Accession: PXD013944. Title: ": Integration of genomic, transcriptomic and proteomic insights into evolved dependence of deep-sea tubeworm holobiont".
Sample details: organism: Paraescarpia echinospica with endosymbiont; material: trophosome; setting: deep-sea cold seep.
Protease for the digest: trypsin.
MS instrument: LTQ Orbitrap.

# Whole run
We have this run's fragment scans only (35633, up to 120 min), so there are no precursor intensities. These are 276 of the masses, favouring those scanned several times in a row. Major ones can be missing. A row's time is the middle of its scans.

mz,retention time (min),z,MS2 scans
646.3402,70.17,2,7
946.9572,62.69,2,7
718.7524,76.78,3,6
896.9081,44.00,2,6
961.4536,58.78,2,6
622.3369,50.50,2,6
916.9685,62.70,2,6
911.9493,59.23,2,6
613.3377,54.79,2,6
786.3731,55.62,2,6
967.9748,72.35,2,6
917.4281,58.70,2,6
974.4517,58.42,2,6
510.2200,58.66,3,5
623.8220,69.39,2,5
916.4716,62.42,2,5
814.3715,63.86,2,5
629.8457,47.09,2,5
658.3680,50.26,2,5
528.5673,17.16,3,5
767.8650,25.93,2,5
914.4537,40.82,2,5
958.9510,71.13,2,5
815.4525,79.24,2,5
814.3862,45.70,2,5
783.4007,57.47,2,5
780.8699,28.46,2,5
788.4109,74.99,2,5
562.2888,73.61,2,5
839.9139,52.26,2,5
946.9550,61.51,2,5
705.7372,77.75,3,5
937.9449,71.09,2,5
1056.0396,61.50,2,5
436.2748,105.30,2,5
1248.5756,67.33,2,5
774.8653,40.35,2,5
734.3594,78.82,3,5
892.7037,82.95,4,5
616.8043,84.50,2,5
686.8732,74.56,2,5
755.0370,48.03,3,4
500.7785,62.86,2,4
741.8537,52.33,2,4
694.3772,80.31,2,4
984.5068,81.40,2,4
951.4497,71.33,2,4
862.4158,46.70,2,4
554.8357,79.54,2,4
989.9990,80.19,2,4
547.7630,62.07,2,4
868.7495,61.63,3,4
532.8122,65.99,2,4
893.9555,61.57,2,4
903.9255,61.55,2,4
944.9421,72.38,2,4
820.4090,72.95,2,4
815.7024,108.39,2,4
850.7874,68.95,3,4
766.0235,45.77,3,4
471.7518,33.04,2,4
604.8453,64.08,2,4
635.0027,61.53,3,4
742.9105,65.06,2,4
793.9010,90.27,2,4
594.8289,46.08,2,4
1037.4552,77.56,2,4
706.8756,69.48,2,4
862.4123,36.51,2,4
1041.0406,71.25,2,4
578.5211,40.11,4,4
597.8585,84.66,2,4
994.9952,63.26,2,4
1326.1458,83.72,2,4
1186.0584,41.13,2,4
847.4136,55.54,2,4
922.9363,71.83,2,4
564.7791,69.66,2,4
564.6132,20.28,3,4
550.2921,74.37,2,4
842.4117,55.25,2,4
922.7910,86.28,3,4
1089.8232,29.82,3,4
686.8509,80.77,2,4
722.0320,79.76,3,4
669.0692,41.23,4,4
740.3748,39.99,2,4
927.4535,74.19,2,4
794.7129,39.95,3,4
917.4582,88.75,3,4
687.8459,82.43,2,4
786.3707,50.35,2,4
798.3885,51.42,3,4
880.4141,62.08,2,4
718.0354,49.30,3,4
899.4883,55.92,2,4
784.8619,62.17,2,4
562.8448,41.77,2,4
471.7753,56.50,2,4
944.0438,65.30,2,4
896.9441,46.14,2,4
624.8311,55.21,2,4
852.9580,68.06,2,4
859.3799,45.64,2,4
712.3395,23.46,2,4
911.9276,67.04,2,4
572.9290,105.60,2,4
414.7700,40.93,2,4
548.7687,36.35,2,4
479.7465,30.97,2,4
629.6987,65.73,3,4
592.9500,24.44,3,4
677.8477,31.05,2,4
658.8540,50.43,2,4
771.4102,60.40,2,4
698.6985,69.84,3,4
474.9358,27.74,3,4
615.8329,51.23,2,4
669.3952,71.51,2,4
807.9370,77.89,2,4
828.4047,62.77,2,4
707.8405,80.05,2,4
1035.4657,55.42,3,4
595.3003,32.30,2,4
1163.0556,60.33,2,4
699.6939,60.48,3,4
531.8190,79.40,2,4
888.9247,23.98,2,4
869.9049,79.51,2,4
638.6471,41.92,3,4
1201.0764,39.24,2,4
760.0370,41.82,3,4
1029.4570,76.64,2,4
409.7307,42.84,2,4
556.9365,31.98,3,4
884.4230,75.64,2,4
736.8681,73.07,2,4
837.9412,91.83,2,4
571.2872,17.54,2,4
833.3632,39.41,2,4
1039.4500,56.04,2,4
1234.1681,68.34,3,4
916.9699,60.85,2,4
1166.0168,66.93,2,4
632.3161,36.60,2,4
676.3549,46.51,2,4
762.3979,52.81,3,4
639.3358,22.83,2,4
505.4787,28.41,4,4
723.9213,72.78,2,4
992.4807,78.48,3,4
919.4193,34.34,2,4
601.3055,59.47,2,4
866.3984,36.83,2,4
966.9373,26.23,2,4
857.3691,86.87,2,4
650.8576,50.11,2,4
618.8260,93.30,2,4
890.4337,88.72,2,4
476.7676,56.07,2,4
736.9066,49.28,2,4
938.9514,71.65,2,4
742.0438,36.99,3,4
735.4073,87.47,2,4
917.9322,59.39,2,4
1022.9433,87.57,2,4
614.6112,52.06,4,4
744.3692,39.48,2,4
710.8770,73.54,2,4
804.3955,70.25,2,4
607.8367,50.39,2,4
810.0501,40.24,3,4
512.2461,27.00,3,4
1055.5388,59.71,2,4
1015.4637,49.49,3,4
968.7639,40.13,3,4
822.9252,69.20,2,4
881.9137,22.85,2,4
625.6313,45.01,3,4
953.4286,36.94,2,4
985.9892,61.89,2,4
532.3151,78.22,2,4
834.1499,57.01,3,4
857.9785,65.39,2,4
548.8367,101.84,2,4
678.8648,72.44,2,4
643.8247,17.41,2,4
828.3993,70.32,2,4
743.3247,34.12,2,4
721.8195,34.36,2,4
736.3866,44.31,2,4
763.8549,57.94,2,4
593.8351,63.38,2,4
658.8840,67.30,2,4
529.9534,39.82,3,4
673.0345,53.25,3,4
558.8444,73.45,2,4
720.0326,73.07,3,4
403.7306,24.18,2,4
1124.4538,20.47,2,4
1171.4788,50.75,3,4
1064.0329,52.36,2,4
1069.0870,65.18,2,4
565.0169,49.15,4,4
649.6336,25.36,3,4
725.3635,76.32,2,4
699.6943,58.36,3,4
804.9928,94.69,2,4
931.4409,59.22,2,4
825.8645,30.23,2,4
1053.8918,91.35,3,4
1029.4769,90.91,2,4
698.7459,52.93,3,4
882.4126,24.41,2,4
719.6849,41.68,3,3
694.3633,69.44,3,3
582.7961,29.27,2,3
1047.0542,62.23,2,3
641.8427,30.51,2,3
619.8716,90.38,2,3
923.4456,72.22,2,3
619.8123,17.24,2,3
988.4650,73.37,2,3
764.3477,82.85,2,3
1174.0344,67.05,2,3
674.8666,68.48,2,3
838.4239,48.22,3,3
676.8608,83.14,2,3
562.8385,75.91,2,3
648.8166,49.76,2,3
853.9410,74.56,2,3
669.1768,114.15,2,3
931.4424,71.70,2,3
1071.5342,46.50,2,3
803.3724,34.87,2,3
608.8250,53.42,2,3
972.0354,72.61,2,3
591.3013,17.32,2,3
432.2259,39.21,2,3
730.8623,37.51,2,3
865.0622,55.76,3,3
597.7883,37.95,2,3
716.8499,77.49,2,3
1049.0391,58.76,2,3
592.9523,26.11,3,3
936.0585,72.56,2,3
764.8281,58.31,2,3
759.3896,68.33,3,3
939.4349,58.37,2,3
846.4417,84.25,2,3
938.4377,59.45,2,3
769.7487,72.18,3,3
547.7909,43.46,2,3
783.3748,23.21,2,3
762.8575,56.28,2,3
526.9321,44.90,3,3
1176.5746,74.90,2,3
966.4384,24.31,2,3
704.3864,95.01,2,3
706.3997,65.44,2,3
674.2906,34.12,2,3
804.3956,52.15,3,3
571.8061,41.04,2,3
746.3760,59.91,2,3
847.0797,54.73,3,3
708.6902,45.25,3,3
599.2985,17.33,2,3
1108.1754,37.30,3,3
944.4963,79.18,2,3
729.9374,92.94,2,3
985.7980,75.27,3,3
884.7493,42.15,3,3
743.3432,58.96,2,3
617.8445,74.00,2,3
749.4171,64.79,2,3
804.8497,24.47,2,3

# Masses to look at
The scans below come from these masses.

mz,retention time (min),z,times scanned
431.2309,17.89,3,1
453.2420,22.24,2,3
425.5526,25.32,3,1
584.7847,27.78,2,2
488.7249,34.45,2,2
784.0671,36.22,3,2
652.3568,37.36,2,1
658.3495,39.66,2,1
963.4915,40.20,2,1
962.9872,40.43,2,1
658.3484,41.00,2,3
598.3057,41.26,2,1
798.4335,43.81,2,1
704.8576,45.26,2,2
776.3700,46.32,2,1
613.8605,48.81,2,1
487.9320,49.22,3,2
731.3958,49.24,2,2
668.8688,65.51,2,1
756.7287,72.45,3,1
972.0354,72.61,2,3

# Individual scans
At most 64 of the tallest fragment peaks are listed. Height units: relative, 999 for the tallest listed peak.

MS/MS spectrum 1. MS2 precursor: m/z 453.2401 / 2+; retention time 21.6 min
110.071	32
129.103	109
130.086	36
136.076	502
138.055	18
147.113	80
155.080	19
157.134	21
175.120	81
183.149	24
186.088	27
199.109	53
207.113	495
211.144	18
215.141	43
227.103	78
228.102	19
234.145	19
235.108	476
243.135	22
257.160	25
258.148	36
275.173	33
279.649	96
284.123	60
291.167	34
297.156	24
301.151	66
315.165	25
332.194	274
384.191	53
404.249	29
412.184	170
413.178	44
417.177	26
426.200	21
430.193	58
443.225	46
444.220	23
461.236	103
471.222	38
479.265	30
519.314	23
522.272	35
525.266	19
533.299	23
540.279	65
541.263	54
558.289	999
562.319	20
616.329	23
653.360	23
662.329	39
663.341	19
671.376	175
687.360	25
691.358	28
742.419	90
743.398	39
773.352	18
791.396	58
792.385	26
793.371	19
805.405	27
Peptide call: YAIPEGQK (very strong, 99%)
Fragment assignments: 558.289 (y5); 136.076 (imm. Y); 207.113 (a2); 235.108 (b2); 332.194 (y3); 671.376 (y6); 412.184 (int. PEGQ); 129.103 (y1-H2O); 461.236 (y4); 279.649 (y5^2); 147.113 (y1); 227.103 (int. PE); 540.279 (y5-H2O); 284.123 (int. PEG); 541.263 (y5-NH3); 199.109 (int. PE-CO); 443.225 (y4-H2O); 130.086 (y1-NH3); 258.148 (y2-NH3); 275.173 (y2); 186.088 (int. GQ); 257.160 (y2-H2O); 315.165 (y3-NH3); 183.149 (int. IP-CO); 653.360 (y6-H2O); 211.144 (int. IP)

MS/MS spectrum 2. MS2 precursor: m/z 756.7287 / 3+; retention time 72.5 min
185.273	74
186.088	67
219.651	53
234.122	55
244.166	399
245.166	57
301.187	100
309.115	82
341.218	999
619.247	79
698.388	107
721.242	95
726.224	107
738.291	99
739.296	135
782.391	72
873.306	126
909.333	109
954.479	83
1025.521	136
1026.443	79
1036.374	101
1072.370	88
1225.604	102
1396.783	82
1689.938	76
Peptide call: ANM(ox)GANALLGISLATAHAAAQER via the M+1 peak (weak, 60%)
Fragment assignments: 1025.521 (y10); 954.479 (y9); 782.391 (y7); 186.088 (b2)

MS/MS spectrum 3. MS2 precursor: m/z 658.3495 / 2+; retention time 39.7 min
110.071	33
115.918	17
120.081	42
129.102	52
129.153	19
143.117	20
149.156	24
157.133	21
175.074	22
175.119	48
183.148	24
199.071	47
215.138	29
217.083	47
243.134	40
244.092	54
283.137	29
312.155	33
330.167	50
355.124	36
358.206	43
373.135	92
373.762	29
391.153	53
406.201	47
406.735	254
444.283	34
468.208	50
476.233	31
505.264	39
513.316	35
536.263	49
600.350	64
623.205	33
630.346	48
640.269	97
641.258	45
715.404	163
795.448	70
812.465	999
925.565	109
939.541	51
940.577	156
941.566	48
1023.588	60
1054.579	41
Peptide call: SSSELPPLVGSSR (very strong, 99%)
Fragment assignments: 812.465 (y8); 406.735 (y8^2); 715.404 (y7); 925.565 (y9); 373.135 (b4-H2O); 795.448 (y8-NH3); 600.350 (y6-H2O); 244.092 (b3-H2O); 391.153 (b4); 330.167 (int. SEL); 175.119 (y1); 217.083 (int. SE); 406.201 (y4); 199.071 (int. SE-H2O); 358.206 (y7^2); 1054.579 (y10); 243.134 (int. EL); 505.264 (y5); 312.155 (int. SEL-H2O); 215.138 (int. EL-CO); 175.074 (b2)

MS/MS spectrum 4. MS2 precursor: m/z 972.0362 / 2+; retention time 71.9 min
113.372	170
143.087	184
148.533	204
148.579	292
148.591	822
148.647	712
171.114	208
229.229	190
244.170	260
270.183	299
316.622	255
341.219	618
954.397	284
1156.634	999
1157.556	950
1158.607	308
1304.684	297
Peptide call: not identified

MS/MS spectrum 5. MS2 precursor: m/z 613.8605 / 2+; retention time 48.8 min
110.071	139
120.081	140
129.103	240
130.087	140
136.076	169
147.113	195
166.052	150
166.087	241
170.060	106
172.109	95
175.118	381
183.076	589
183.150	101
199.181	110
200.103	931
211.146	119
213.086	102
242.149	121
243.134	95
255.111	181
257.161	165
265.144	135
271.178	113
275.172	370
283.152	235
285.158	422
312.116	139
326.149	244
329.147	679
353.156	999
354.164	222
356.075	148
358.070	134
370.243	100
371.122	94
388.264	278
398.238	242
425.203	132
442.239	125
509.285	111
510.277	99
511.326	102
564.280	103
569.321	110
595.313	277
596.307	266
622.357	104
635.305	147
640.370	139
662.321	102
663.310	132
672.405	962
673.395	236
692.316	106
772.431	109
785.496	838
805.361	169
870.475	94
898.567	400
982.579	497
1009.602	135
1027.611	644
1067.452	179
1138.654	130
Peptide call: AQELIGNIIQK (very strong, 99%)
Fragment assignments: 672.405 (y6); 200.103 (b2); 785.496 (y7); 329.147 (b3); 1027.611 (y9); 183.076 (b2-NH3); 285.158 (int. IGN); 898.567 (y8); 275.172 (y2); 595.313 (b6-NH3); 398.238 (int. LIGN); 129.103 (y1-H2O); 147.113 (y1); 257.161 (y2-H2O); 130.087 (y1-NH3); 312.116 (b3-NH3); 1009.602 (y9-H2O); 425.203 (b4-NH3); 1138.654 (y10-NH3); 242.149 (int. IQ); 370.243 (y3-H2O); 243.134 (int. EL); 172.109 (a2)

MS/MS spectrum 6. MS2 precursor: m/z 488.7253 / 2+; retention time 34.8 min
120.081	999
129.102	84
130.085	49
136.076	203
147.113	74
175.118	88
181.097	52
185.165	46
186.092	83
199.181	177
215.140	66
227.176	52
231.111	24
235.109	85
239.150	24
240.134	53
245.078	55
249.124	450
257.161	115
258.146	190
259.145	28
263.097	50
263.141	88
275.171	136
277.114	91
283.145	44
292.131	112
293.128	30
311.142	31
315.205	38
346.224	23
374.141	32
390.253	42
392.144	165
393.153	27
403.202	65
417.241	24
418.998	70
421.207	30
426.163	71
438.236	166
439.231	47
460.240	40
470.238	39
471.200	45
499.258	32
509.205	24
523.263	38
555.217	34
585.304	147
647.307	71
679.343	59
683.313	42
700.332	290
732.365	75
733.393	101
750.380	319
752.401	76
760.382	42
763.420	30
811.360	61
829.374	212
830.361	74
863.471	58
Peptide call: FEDFYQK (very strong, 99%)
Fragment assignments: 120.081 (imm. F); 249.124 (a2); 700.332 (y5); 829.374 (y6); 136.076 (imm. Y); 258.146 (y2-NH3); 438.236 (y3); 392.144 (b3); 585.304 (y4); 275.171 (y2); 257.161 (y2-H2O); 292.131 (int. YQ); 129.102 (y1-H2O); 147.113 (y1); 426.163 (int. DFY); 811.360 (y6-H2O); 245.078 (int. ED); 130.085 (y1-NH3); 283.145 (int. FY-CO); 683.313 (y5-NH3); 311.142 (int. FY); 421.207 (y3-NH3)

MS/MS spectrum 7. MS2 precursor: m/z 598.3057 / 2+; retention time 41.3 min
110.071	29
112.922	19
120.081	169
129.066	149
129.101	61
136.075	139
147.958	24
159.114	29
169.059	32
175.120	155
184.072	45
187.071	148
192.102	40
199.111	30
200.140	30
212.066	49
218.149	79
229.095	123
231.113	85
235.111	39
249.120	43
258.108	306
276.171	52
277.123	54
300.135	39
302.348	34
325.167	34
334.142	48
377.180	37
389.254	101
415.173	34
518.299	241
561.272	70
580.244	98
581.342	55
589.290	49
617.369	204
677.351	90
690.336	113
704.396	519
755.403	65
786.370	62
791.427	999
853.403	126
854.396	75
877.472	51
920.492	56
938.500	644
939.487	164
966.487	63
Peptide call: AGEFSSVELTR (very strong, 99%)
Fragment assignments: 791.427 (y7); 938.500 (y8); 704.396 (y6); 258.108 (b3); 518.299 (y4); 617.369 (y5); 120.081 (imm. F); 175.120 (y1); 129.066 (b2); 187.071 (int. GE); 389.254 (y3); 920.492 (y8-H2O); 276.171 (y2); 589.290 (precursor-H2O^2); 334.142 (int. GEF); 235.111 (int. FS)

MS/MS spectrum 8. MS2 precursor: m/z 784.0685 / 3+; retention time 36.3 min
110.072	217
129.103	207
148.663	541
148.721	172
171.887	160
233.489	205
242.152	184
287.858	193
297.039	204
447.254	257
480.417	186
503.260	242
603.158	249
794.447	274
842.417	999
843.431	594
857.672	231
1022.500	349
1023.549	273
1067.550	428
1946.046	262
Peptide call: HGALSVTQVELM(ox)PQPPEKEDK via the M+1 peak (weak, 60%)
Fragment assignments: 842.417 (y7); 1067.550 (y9); 447.254 (b9^2); 503.260 (b10-NH3^2); 110.072 (imm. H); 129.103 (y1-H2O); 242.152 (int. GAL)

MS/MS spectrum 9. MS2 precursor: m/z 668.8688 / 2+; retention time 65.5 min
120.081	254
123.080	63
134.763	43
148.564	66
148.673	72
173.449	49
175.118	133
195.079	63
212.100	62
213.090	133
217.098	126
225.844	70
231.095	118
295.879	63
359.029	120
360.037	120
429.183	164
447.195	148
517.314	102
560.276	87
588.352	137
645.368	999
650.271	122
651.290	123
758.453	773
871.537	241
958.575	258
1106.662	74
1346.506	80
Peptide call: ETFSLIGASGVVR via the M+1 peak (very strong, 99%)
Fragment assignments: 645.368 (y7); 758.453 (y8); 958.575 (y10); 120.081 (imm. F); 871.537 (y9); 447.195 (b4-H2O); 588.352 (y6); 213.090 (b2-H2O); 175.118 (y1); 231.095 (b2); 517.314 (y5); 560.276 (b5-H2O)

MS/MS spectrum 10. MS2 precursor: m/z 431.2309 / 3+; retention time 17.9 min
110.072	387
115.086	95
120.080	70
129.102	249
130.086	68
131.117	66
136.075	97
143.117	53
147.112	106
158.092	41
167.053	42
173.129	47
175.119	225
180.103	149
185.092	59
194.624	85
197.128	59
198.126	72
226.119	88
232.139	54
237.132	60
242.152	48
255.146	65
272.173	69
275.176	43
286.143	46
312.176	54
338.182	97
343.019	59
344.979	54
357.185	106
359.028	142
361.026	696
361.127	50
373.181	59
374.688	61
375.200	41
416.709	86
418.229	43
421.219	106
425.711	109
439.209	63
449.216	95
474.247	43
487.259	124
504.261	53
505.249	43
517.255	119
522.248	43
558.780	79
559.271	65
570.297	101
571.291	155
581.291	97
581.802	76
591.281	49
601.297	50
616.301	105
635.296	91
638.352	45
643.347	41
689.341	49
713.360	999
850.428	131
Peptide call: LQTVHPETNPR (strong, 95%)
Fragment assignments: 713.360 (y6); 110.072 (imm. H); 175.119 (y1); 850.428 (y7); 487.259 (y4); 517.255 (y9-NH3^2); 425.711 (y7^2); 357.185 (y6^2); 616.301 (y5); 581.291 (y10-NH3^2); 338.182 (int. TVH); 416.709 (y7-H2O^2); 272.173 (y2); 255.146 (y2-NH3); 242.152 (b2); 158.092 (y1-NH3)

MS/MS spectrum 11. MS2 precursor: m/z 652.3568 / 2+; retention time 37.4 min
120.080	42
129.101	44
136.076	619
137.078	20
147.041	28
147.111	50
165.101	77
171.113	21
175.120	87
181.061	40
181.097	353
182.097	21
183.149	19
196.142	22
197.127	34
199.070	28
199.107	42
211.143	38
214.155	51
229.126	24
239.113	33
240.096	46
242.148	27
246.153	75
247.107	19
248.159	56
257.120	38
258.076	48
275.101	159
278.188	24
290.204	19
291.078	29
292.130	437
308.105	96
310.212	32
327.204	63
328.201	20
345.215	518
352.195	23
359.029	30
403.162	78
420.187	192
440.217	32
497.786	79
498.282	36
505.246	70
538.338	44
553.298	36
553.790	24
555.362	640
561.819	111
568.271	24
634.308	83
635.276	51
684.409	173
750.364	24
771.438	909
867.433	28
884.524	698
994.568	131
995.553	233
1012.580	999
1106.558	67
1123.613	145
Peptide call: YQQLSEPIVAR (very strong, 99%)
Fragment assignments: 1012.580 (y9); 771.438 (y7); 884.524 (y8); 555.362 (y5); 136.076 (imm. Y); 292.130 (b2); 995.553 (y9-NH3); 420.187 (b3); 684.409 (y6); 275.101 (b2-NH3); 1123.613 (y10-NH3); 994.568 (y9-H2O); 561.819 (y10-H2O^2); 175.120 (y1); 497.786 (y9-H2O^2); 403.162 (b3-NH3); 246.153 (y2); 214.155 (int. QL-CO); 538.338 (y5-NH3); 211.143 (int. PI); 498.282 (y9-NH3^2); 310.212 (int. PIV); 242.148 (int. QL); 278.188 (y5^2); 229.126 (y2-NH3); 171.113 (int. VA); 137.078 (imm. Y M+1); 328.201 (y3-NH3); 183.149 (int. PI-CO)

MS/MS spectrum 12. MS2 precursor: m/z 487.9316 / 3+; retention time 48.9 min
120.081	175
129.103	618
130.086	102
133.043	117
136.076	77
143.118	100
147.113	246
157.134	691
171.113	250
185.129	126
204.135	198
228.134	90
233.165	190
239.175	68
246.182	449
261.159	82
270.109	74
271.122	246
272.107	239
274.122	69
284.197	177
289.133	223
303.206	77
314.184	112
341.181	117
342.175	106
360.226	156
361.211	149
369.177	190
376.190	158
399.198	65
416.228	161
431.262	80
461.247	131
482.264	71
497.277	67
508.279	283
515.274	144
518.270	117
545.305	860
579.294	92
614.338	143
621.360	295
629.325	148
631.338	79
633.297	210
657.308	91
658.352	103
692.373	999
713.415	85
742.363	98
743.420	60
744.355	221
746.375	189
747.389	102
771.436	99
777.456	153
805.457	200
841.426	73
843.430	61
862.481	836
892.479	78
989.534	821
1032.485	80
Peptide call: ALC(cam)KPDGVLFDVK (very strong, 99%)
Fragment assignments: 989.534 (y9); 157.134 (a2); 129.103 (y1-H2O); 246.182 (y2); 621.360 (y5); 508.279 (y4); 147.113 (y1); 369.177 (int. PDGV); 120.081 (imm. F); 376.190 (int. LFD); 777.456 (y7); 361.211 (y3); 185.129 (b2); 341.181 (int. KPD); 133.043 (imm. C(cam)); 658.352 (b12^2); 130.086 (y1-NH3); 742.363 (b7); 892.479 (y8); 270.109 (int. PDG); 841.426 (b8); 482.264 (precursor-NH3^3)

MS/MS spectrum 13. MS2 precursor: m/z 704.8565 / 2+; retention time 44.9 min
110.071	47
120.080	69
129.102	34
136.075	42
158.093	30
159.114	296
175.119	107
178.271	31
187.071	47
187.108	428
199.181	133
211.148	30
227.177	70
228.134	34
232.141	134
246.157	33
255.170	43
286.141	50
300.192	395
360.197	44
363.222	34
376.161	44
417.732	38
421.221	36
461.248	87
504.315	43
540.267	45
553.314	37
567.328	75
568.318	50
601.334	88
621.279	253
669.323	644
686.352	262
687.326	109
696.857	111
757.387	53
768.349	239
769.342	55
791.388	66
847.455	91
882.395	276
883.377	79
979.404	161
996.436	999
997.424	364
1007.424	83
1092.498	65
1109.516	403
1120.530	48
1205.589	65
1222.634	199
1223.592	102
Peptide call: SVLINNFC(cam)TNAR (very strong, 99%)
Fragment assignments: 996.436 (y8); 187.108 (b2); 1109.516 (y9); 300.192 (b3); 159.114 (a2); 882.395 (y7); 621.279 (y5); 768.349 (y6); 979.404 (y8-NH3); 199.181 (int. LI-CO); 175.119 (y1); 461.248 (y4); 227.177 (int. LI); 120.080 (imm. F); 1092.498 (y9-NH3); 376.161 (y6-NH3^2); 360.197 (y3); 228.134 (int. IN); 246.157 (y2); 158.093 (y1-NH3)

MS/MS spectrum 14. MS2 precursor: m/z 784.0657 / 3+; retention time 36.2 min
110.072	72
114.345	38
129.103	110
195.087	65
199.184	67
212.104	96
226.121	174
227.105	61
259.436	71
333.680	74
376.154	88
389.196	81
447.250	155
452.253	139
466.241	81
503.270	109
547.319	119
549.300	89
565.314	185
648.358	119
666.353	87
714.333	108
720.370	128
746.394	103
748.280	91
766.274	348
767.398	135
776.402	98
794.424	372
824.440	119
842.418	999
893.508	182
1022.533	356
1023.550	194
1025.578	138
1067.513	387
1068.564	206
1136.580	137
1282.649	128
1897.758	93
Peptide call: HGALSVTQVELM(ox)PQPPEKEDK via the M+1 peak (strong, 90%)
Fragment assignments: 842.418 (y7); 794.424 (b8); 1022.533 (b10); 565.314 (b6); 226.121 (int. PQ); 447.250 (b9^2); 452.253 (int. PPEK); 1282.649 (b12); 648.358 (b7-H2O); 129.103 (y1-H2O); 776.402 (b8-H2O); 666.353 (b7); 389.196 (b8-NH3^2); 466.241 (b5); 333.680 (b7^2); 110.072 (imm. H); 195.087 (b2)

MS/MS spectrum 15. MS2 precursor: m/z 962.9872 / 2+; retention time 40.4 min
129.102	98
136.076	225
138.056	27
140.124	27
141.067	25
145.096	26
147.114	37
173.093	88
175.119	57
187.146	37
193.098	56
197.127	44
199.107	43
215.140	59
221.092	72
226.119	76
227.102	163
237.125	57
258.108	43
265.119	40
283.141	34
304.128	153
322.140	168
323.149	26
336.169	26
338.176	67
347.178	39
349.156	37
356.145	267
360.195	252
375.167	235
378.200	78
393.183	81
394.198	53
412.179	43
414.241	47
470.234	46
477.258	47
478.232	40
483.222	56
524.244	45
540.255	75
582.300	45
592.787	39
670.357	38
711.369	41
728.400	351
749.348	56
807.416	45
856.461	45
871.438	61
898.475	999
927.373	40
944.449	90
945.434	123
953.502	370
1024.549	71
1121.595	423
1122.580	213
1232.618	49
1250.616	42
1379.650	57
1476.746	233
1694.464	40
Peptide call: LTYAPEEPAPQPNAEAVK (very strong, 99%)
Fragment assignments: 1121.595 (y11); 953.502 (y9); 728.400 (y7); 356.145 (int. PEE); 360.195 (b3-H2O); 1476.746 (y14); 136.076 (imm. Y); 129.102 (y1-H2O); 378.200 (b3); 1024.549 (y10); 215.140 (b2); 483.222 (int. PNAEA); 1232.618 (y12-H2O); 477.258 (y9^2); 856.461 (y8); 197.127 (b2-H2O); 1250.616 (y12); 711.369 (y7-NH3); 187.146 (a2); 147.114 (y1); 283.141 (int. PNA)

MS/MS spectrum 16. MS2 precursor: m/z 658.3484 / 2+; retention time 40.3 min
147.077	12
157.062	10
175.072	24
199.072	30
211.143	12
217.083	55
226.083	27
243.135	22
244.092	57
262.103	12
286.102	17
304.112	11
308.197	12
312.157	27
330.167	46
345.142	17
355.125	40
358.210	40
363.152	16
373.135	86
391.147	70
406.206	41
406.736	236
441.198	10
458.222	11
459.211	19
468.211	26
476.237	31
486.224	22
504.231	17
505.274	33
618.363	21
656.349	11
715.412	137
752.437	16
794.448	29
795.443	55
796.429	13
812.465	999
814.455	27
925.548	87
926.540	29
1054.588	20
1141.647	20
Same precursor as scan 3. Shared peaks include that scan's y4, y5, y7, y7^2, y8, y8^2, y9 and y10.
Peptide call: SSSELPPLVGSSR (very strong, 99%)
Fragment assignments: 812.465 (y8); 406.736 (y8^2); 715.412 (y7); 925.548 (y9); 373.135 (b4-H2O); 391.147 (b4); 244.092 (b3-H2O); 795.443 (y8-NH3); 217.083 (int. SE); 330.167 (int. SEL); 406.206 (y4); 358.210 (y7^2); 505.274 (y5); 476.237 (a5); 199.072 (int. SE-H2O); 794.448 (y8-H2O); 312.157 (int. SEL-H2O); 175.072 (b2); 486.224 (b5-H2O); 243.135 (int. EL); 618.363 (y6); 1054.588 (y10); 286.102 (int. SSE-H2O); 504.231 (b5); 363.152 (a4); 147.077 (a2); 211.143 (int. LP); 262.103 (b3); 308.197 (int. LPP); 304.112 (int. SSE); 157.062 (b2-H2O)

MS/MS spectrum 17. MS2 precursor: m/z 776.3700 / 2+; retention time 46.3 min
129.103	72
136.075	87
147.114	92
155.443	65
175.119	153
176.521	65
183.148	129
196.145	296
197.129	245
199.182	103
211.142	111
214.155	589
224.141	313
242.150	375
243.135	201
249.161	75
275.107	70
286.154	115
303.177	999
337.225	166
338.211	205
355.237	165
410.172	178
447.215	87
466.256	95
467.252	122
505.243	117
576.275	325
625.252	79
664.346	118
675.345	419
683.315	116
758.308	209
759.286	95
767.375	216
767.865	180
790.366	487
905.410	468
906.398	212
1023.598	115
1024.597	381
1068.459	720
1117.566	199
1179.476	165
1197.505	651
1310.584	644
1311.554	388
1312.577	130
Peptide call: QLLEYDDVASDQR (very strong, 99%)
Fragment assignments: 303.177 (y2); 1068.459 (y9); 1197.505 (y10); 1310.584 (y11); 214.155 (a2); 790.366 (y7); 905.410 (y8); 675.345 (y6); 242.150 (b2); 576.275 (y5); 224.141 (b2-H2O); 767.375 (precursor-H2O^2); 338.211 (b3-NH3); 243.135 (int. LE); 767.865 (precursor-NH3^2); 337.225 (b3-H2O); 1179.476 (y10-H2O); 355.237 (b3); 175.119 (y1); 467.252 (b4-NH3); 505.243 (y4); 286.154 (y2-NH3); 136.075 (imm. Y)

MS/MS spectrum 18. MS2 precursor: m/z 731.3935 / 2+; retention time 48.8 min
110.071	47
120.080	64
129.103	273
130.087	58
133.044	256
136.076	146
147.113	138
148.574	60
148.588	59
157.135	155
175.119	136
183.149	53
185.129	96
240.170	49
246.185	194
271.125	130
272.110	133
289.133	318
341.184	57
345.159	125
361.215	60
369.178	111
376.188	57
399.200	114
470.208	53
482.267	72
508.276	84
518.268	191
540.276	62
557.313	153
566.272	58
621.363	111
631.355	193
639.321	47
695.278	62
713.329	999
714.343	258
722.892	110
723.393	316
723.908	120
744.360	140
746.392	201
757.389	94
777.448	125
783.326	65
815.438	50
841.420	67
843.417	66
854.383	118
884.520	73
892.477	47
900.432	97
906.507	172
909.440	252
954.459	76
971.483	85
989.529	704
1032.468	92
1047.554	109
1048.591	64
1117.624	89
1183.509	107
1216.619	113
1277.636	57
Same neutral mass as scan 12, in a different charge state and at about the same time. Shared peaks include scan 12's y1, y2, y3, y4, y5, y7, y8 and y9.
Peptide call: ALC(cam)KPDGVLFDVK (very strong, 99%)
Fragment assignments: 989.529 (y9); 129.103 (y1-H2O); 133.044 (imm. C(cam)); 246.185 (y2); 157.135 (a2); 147.113 (y1); 345.159 (b3); 777.448 (y7); 1216.619 (b11); 621.363 (y5); 369.178 (int. PDGV); 722.892 (precursor-NH3^2); 185.129 (b2); 1117.624 (y10); 508.276 (y4); 841.420 (b8); 120.080 (imm. F); 361.215 (y3); 130.087 (y1-NH3); 376.188 (int. LFD); 1277.636 (y11); 341.184 (int. KPD); 639.321 (y11^2); 892.477 (y8)

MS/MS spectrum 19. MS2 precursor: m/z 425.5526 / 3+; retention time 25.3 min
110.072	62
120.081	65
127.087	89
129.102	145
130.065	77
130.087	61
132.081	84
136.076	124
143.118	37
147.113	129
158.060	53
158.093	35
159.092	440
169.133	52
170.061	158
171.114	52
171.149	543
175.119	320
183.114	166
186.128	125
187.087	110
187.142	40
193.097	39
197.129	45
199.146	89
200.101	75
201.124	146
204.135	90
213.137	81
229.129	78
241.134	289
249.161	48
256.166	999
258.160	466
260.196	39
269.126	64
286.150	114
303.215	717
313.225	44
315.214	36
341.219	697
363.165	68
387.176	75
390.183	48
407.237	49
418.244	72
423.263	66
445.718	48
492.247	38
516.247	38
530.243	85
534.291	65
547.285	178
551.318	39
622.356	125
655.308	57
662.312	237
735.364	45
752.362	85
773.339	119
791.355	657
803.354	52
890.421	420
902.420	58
Peptide call: VVWVEDEDKR (very strong, 99%)
Fragment assignments: 303.215 (y2); 791.355 (y6); 171.149 (a2); 159.092 (imm. W); 890.421 (y7); 175.119 (y1); 662.312 (y5); 547.285 (y4); 773.339 (y6-H2O); 199.146 (b2); 530.243 (y8-NH3^2); 387.176 (y6-H2O^2); 418.244 (y3); 445.718 (y7^2); 158.093 (y1-NH3)

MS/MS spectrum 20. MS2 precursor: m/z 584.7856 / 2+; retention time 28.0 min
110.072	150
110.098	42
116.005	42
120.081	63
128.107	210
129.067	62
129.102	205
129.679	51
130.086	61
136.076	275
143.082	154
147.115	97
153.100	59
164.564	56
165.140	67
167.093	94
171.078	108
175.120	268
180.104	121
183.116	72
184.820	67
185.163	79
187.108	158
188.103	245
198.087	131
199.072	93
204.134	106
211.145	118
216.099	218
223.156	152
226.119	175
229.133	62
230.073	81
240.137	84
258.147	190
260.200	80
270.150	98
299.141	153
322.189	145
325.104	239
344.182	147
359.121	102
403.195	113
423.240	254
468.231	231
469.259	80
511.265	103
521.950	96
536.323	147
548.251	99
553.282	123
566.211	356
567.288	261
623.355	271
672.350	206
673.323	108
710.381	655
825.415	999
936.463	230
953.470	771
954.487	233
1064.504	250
Peptide call: NTQDSSLTFR (very strong, 99%)
Fragment assignments: 825.415 (y7); 953.470 (y8); 710.381 (y6); 623.355 (y5); 175.120 (y1); 423.240 (y3); 188.103 (a2); 468.231 (y8-H2O^2); 216.099 (b2); 536.323 (y4); 322.189 (y2); 198.087 (b2-H2O); 199.072 (b2-NH3); 120.081 (imm. F)

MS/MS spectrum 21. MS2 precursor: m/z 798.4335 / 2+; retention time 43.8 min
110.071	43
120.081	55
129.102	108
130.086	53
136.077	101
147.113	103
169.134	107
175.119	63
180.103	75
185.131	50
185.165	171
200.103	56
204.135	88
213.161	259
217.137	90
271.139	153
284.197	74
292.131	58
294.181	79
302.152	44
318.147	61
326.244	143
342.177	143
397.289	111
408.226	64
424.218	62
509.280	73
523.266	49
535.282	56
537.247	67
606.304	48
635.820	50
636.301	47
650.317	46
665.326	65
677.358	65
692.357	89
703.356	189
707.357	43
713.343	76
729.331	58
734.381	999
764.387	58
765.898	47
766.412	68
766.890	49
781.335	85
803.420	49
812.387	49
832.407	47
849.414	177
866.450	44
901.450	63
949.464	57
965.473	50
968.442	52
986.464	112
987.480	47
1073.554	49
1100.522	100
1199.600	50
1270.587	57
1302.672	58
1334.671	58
Peptide call: LVLAVNHN(deam)GPATNFK (very strong, 99%)
Fragment assignments: 734.381 (y7); 213.161 (b2); 849.414 (y8); 185.165 (a2); 326.244 (b3); 986.464 (y9); 129.102 (y1-H2O); 147.113 (y1); 1100.522 (y10); 692.357 (y13^2); 294.181 (y2); 284.197 (int. VLA); 509.280 (y4); 677.358 (y6); 408.226 (y3); 1302.672 (b13); 535.282 (b11-H2O^2); 120.081 (imm. F); 130.086 (y1-NH3); 968.442 (y9-H2O); 185.131 (int. LA); 635.820 (y12^2); 1199.600 (y11); 110.071 (imm. H)

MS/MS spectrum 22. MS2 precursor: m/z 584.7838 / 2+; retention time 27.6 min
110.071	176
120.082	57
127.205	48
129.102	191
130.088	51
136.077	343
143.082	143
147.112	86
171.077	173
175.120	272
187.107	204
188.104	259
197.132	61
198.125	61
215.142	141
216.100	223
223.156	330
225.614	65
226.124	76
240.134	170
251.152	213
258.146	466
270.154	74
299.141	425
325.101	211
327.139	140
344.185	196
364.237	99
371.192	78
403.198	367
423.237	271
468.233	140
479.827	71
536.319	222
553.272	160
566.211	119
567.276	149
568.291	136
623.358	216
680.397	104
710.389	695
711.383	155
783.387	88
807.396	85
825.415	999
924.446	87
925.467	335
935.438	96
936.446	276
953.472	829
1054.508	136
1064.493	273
The same precursor as scan 20 and at about the same time. Recurring here: that scan's b2, y1, y3, y4, y5, y6, y7 and y8.
Peptide call: NTQDSSLTFR (very strong, 99%)
Fragment assignments: 825.415 (y7); 953.472 (y8); 710.389 (y6); 936.446 (y8-NH3); 175.120 (y1); 423.237 (y3); 188.104 (a2); 216.100 (b2); 536.319 (y4); 623.358 (y5); 215.142 (int. LT); 468.233 (y8-H2O^2); 1054.508 (y9); 807.396 (y7-H2O); 120.082 (imm. F)

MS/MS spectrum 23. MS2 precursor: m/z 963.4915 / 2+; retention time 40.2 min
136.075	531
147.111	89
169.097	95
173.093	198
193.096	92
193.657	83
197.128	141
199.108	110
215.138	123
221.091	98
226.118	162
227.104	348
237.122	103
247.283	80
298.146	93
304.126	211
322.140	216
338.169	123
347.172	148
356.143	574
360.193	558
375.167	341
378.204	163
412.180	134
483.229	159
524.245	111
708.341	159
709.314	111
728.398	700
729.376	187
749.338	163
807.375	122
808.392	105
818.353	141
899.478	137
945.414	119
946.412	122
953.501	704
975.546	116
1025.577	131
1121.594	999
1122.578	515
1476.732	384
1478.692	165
Peptide call: LTYAPEEPAPQPNAEAVK via the M+1 peak (strong, 90%)
Fragment assignments: 1121.594 (y11); 953.501 (y9); 728.398 (y7); 356.143 (int. PEE); 360.193 (b3-H2O); 136.075 (imm. Y); 1476.732 (y14); 227.104 (int. PE); 378.204 (b3); 226.118 (int. PQ); 197.128 (b2-H2O); 412.180 (int. PNAE); 215.138 (b2); 199.108 (int. PE-CO); 169.097 (int. AP); 147.111 (y1)

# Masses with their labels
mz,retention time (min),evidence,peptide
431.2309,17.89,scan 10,LQTVHPETNPR
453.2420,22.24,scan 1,YAIPEGQK
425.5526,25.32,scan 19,VVWVEDEDKR
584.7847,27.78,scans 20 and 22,NTQDSSLTFR
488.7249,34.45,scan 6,FEDFYQK
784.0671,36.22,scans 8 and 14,HGALSVTQVELM(ox)PQPPEKEDK via the M+1 peak
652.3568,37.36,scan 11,YQQLSEPIVAR
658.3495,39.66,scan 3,SSSELPPLVGSSR
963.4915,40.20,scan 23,LTYAPEEPAPQPNAEAVK via the M+1 peak
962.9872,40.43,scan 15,LTYAPEEPAPQPNAEAVK
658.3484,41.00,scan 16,SSSELPPLVGSSR
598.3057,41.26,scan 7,AGEFSSVELTR
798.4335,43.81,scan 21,LVLAVNHN(deam)GPATNFK
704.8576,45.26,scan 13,SVLINNFC(cam)TNAR
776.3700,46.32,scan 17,QLLEYDDVASDQR
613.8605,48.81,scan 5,AQELIGNIIQK
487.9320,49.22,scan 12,ALC(cam)KPDGVLFDVK
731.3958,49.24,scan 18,ALC(cam)KPDGVLFDVK
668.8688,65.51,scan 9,ETFSLIGASGVVR via the M+1 peak
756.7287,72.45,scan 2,ANM(ox)GANALLGISLATAHAAAQER via the M+1 peak (uncertain)
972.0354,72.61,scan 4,unknown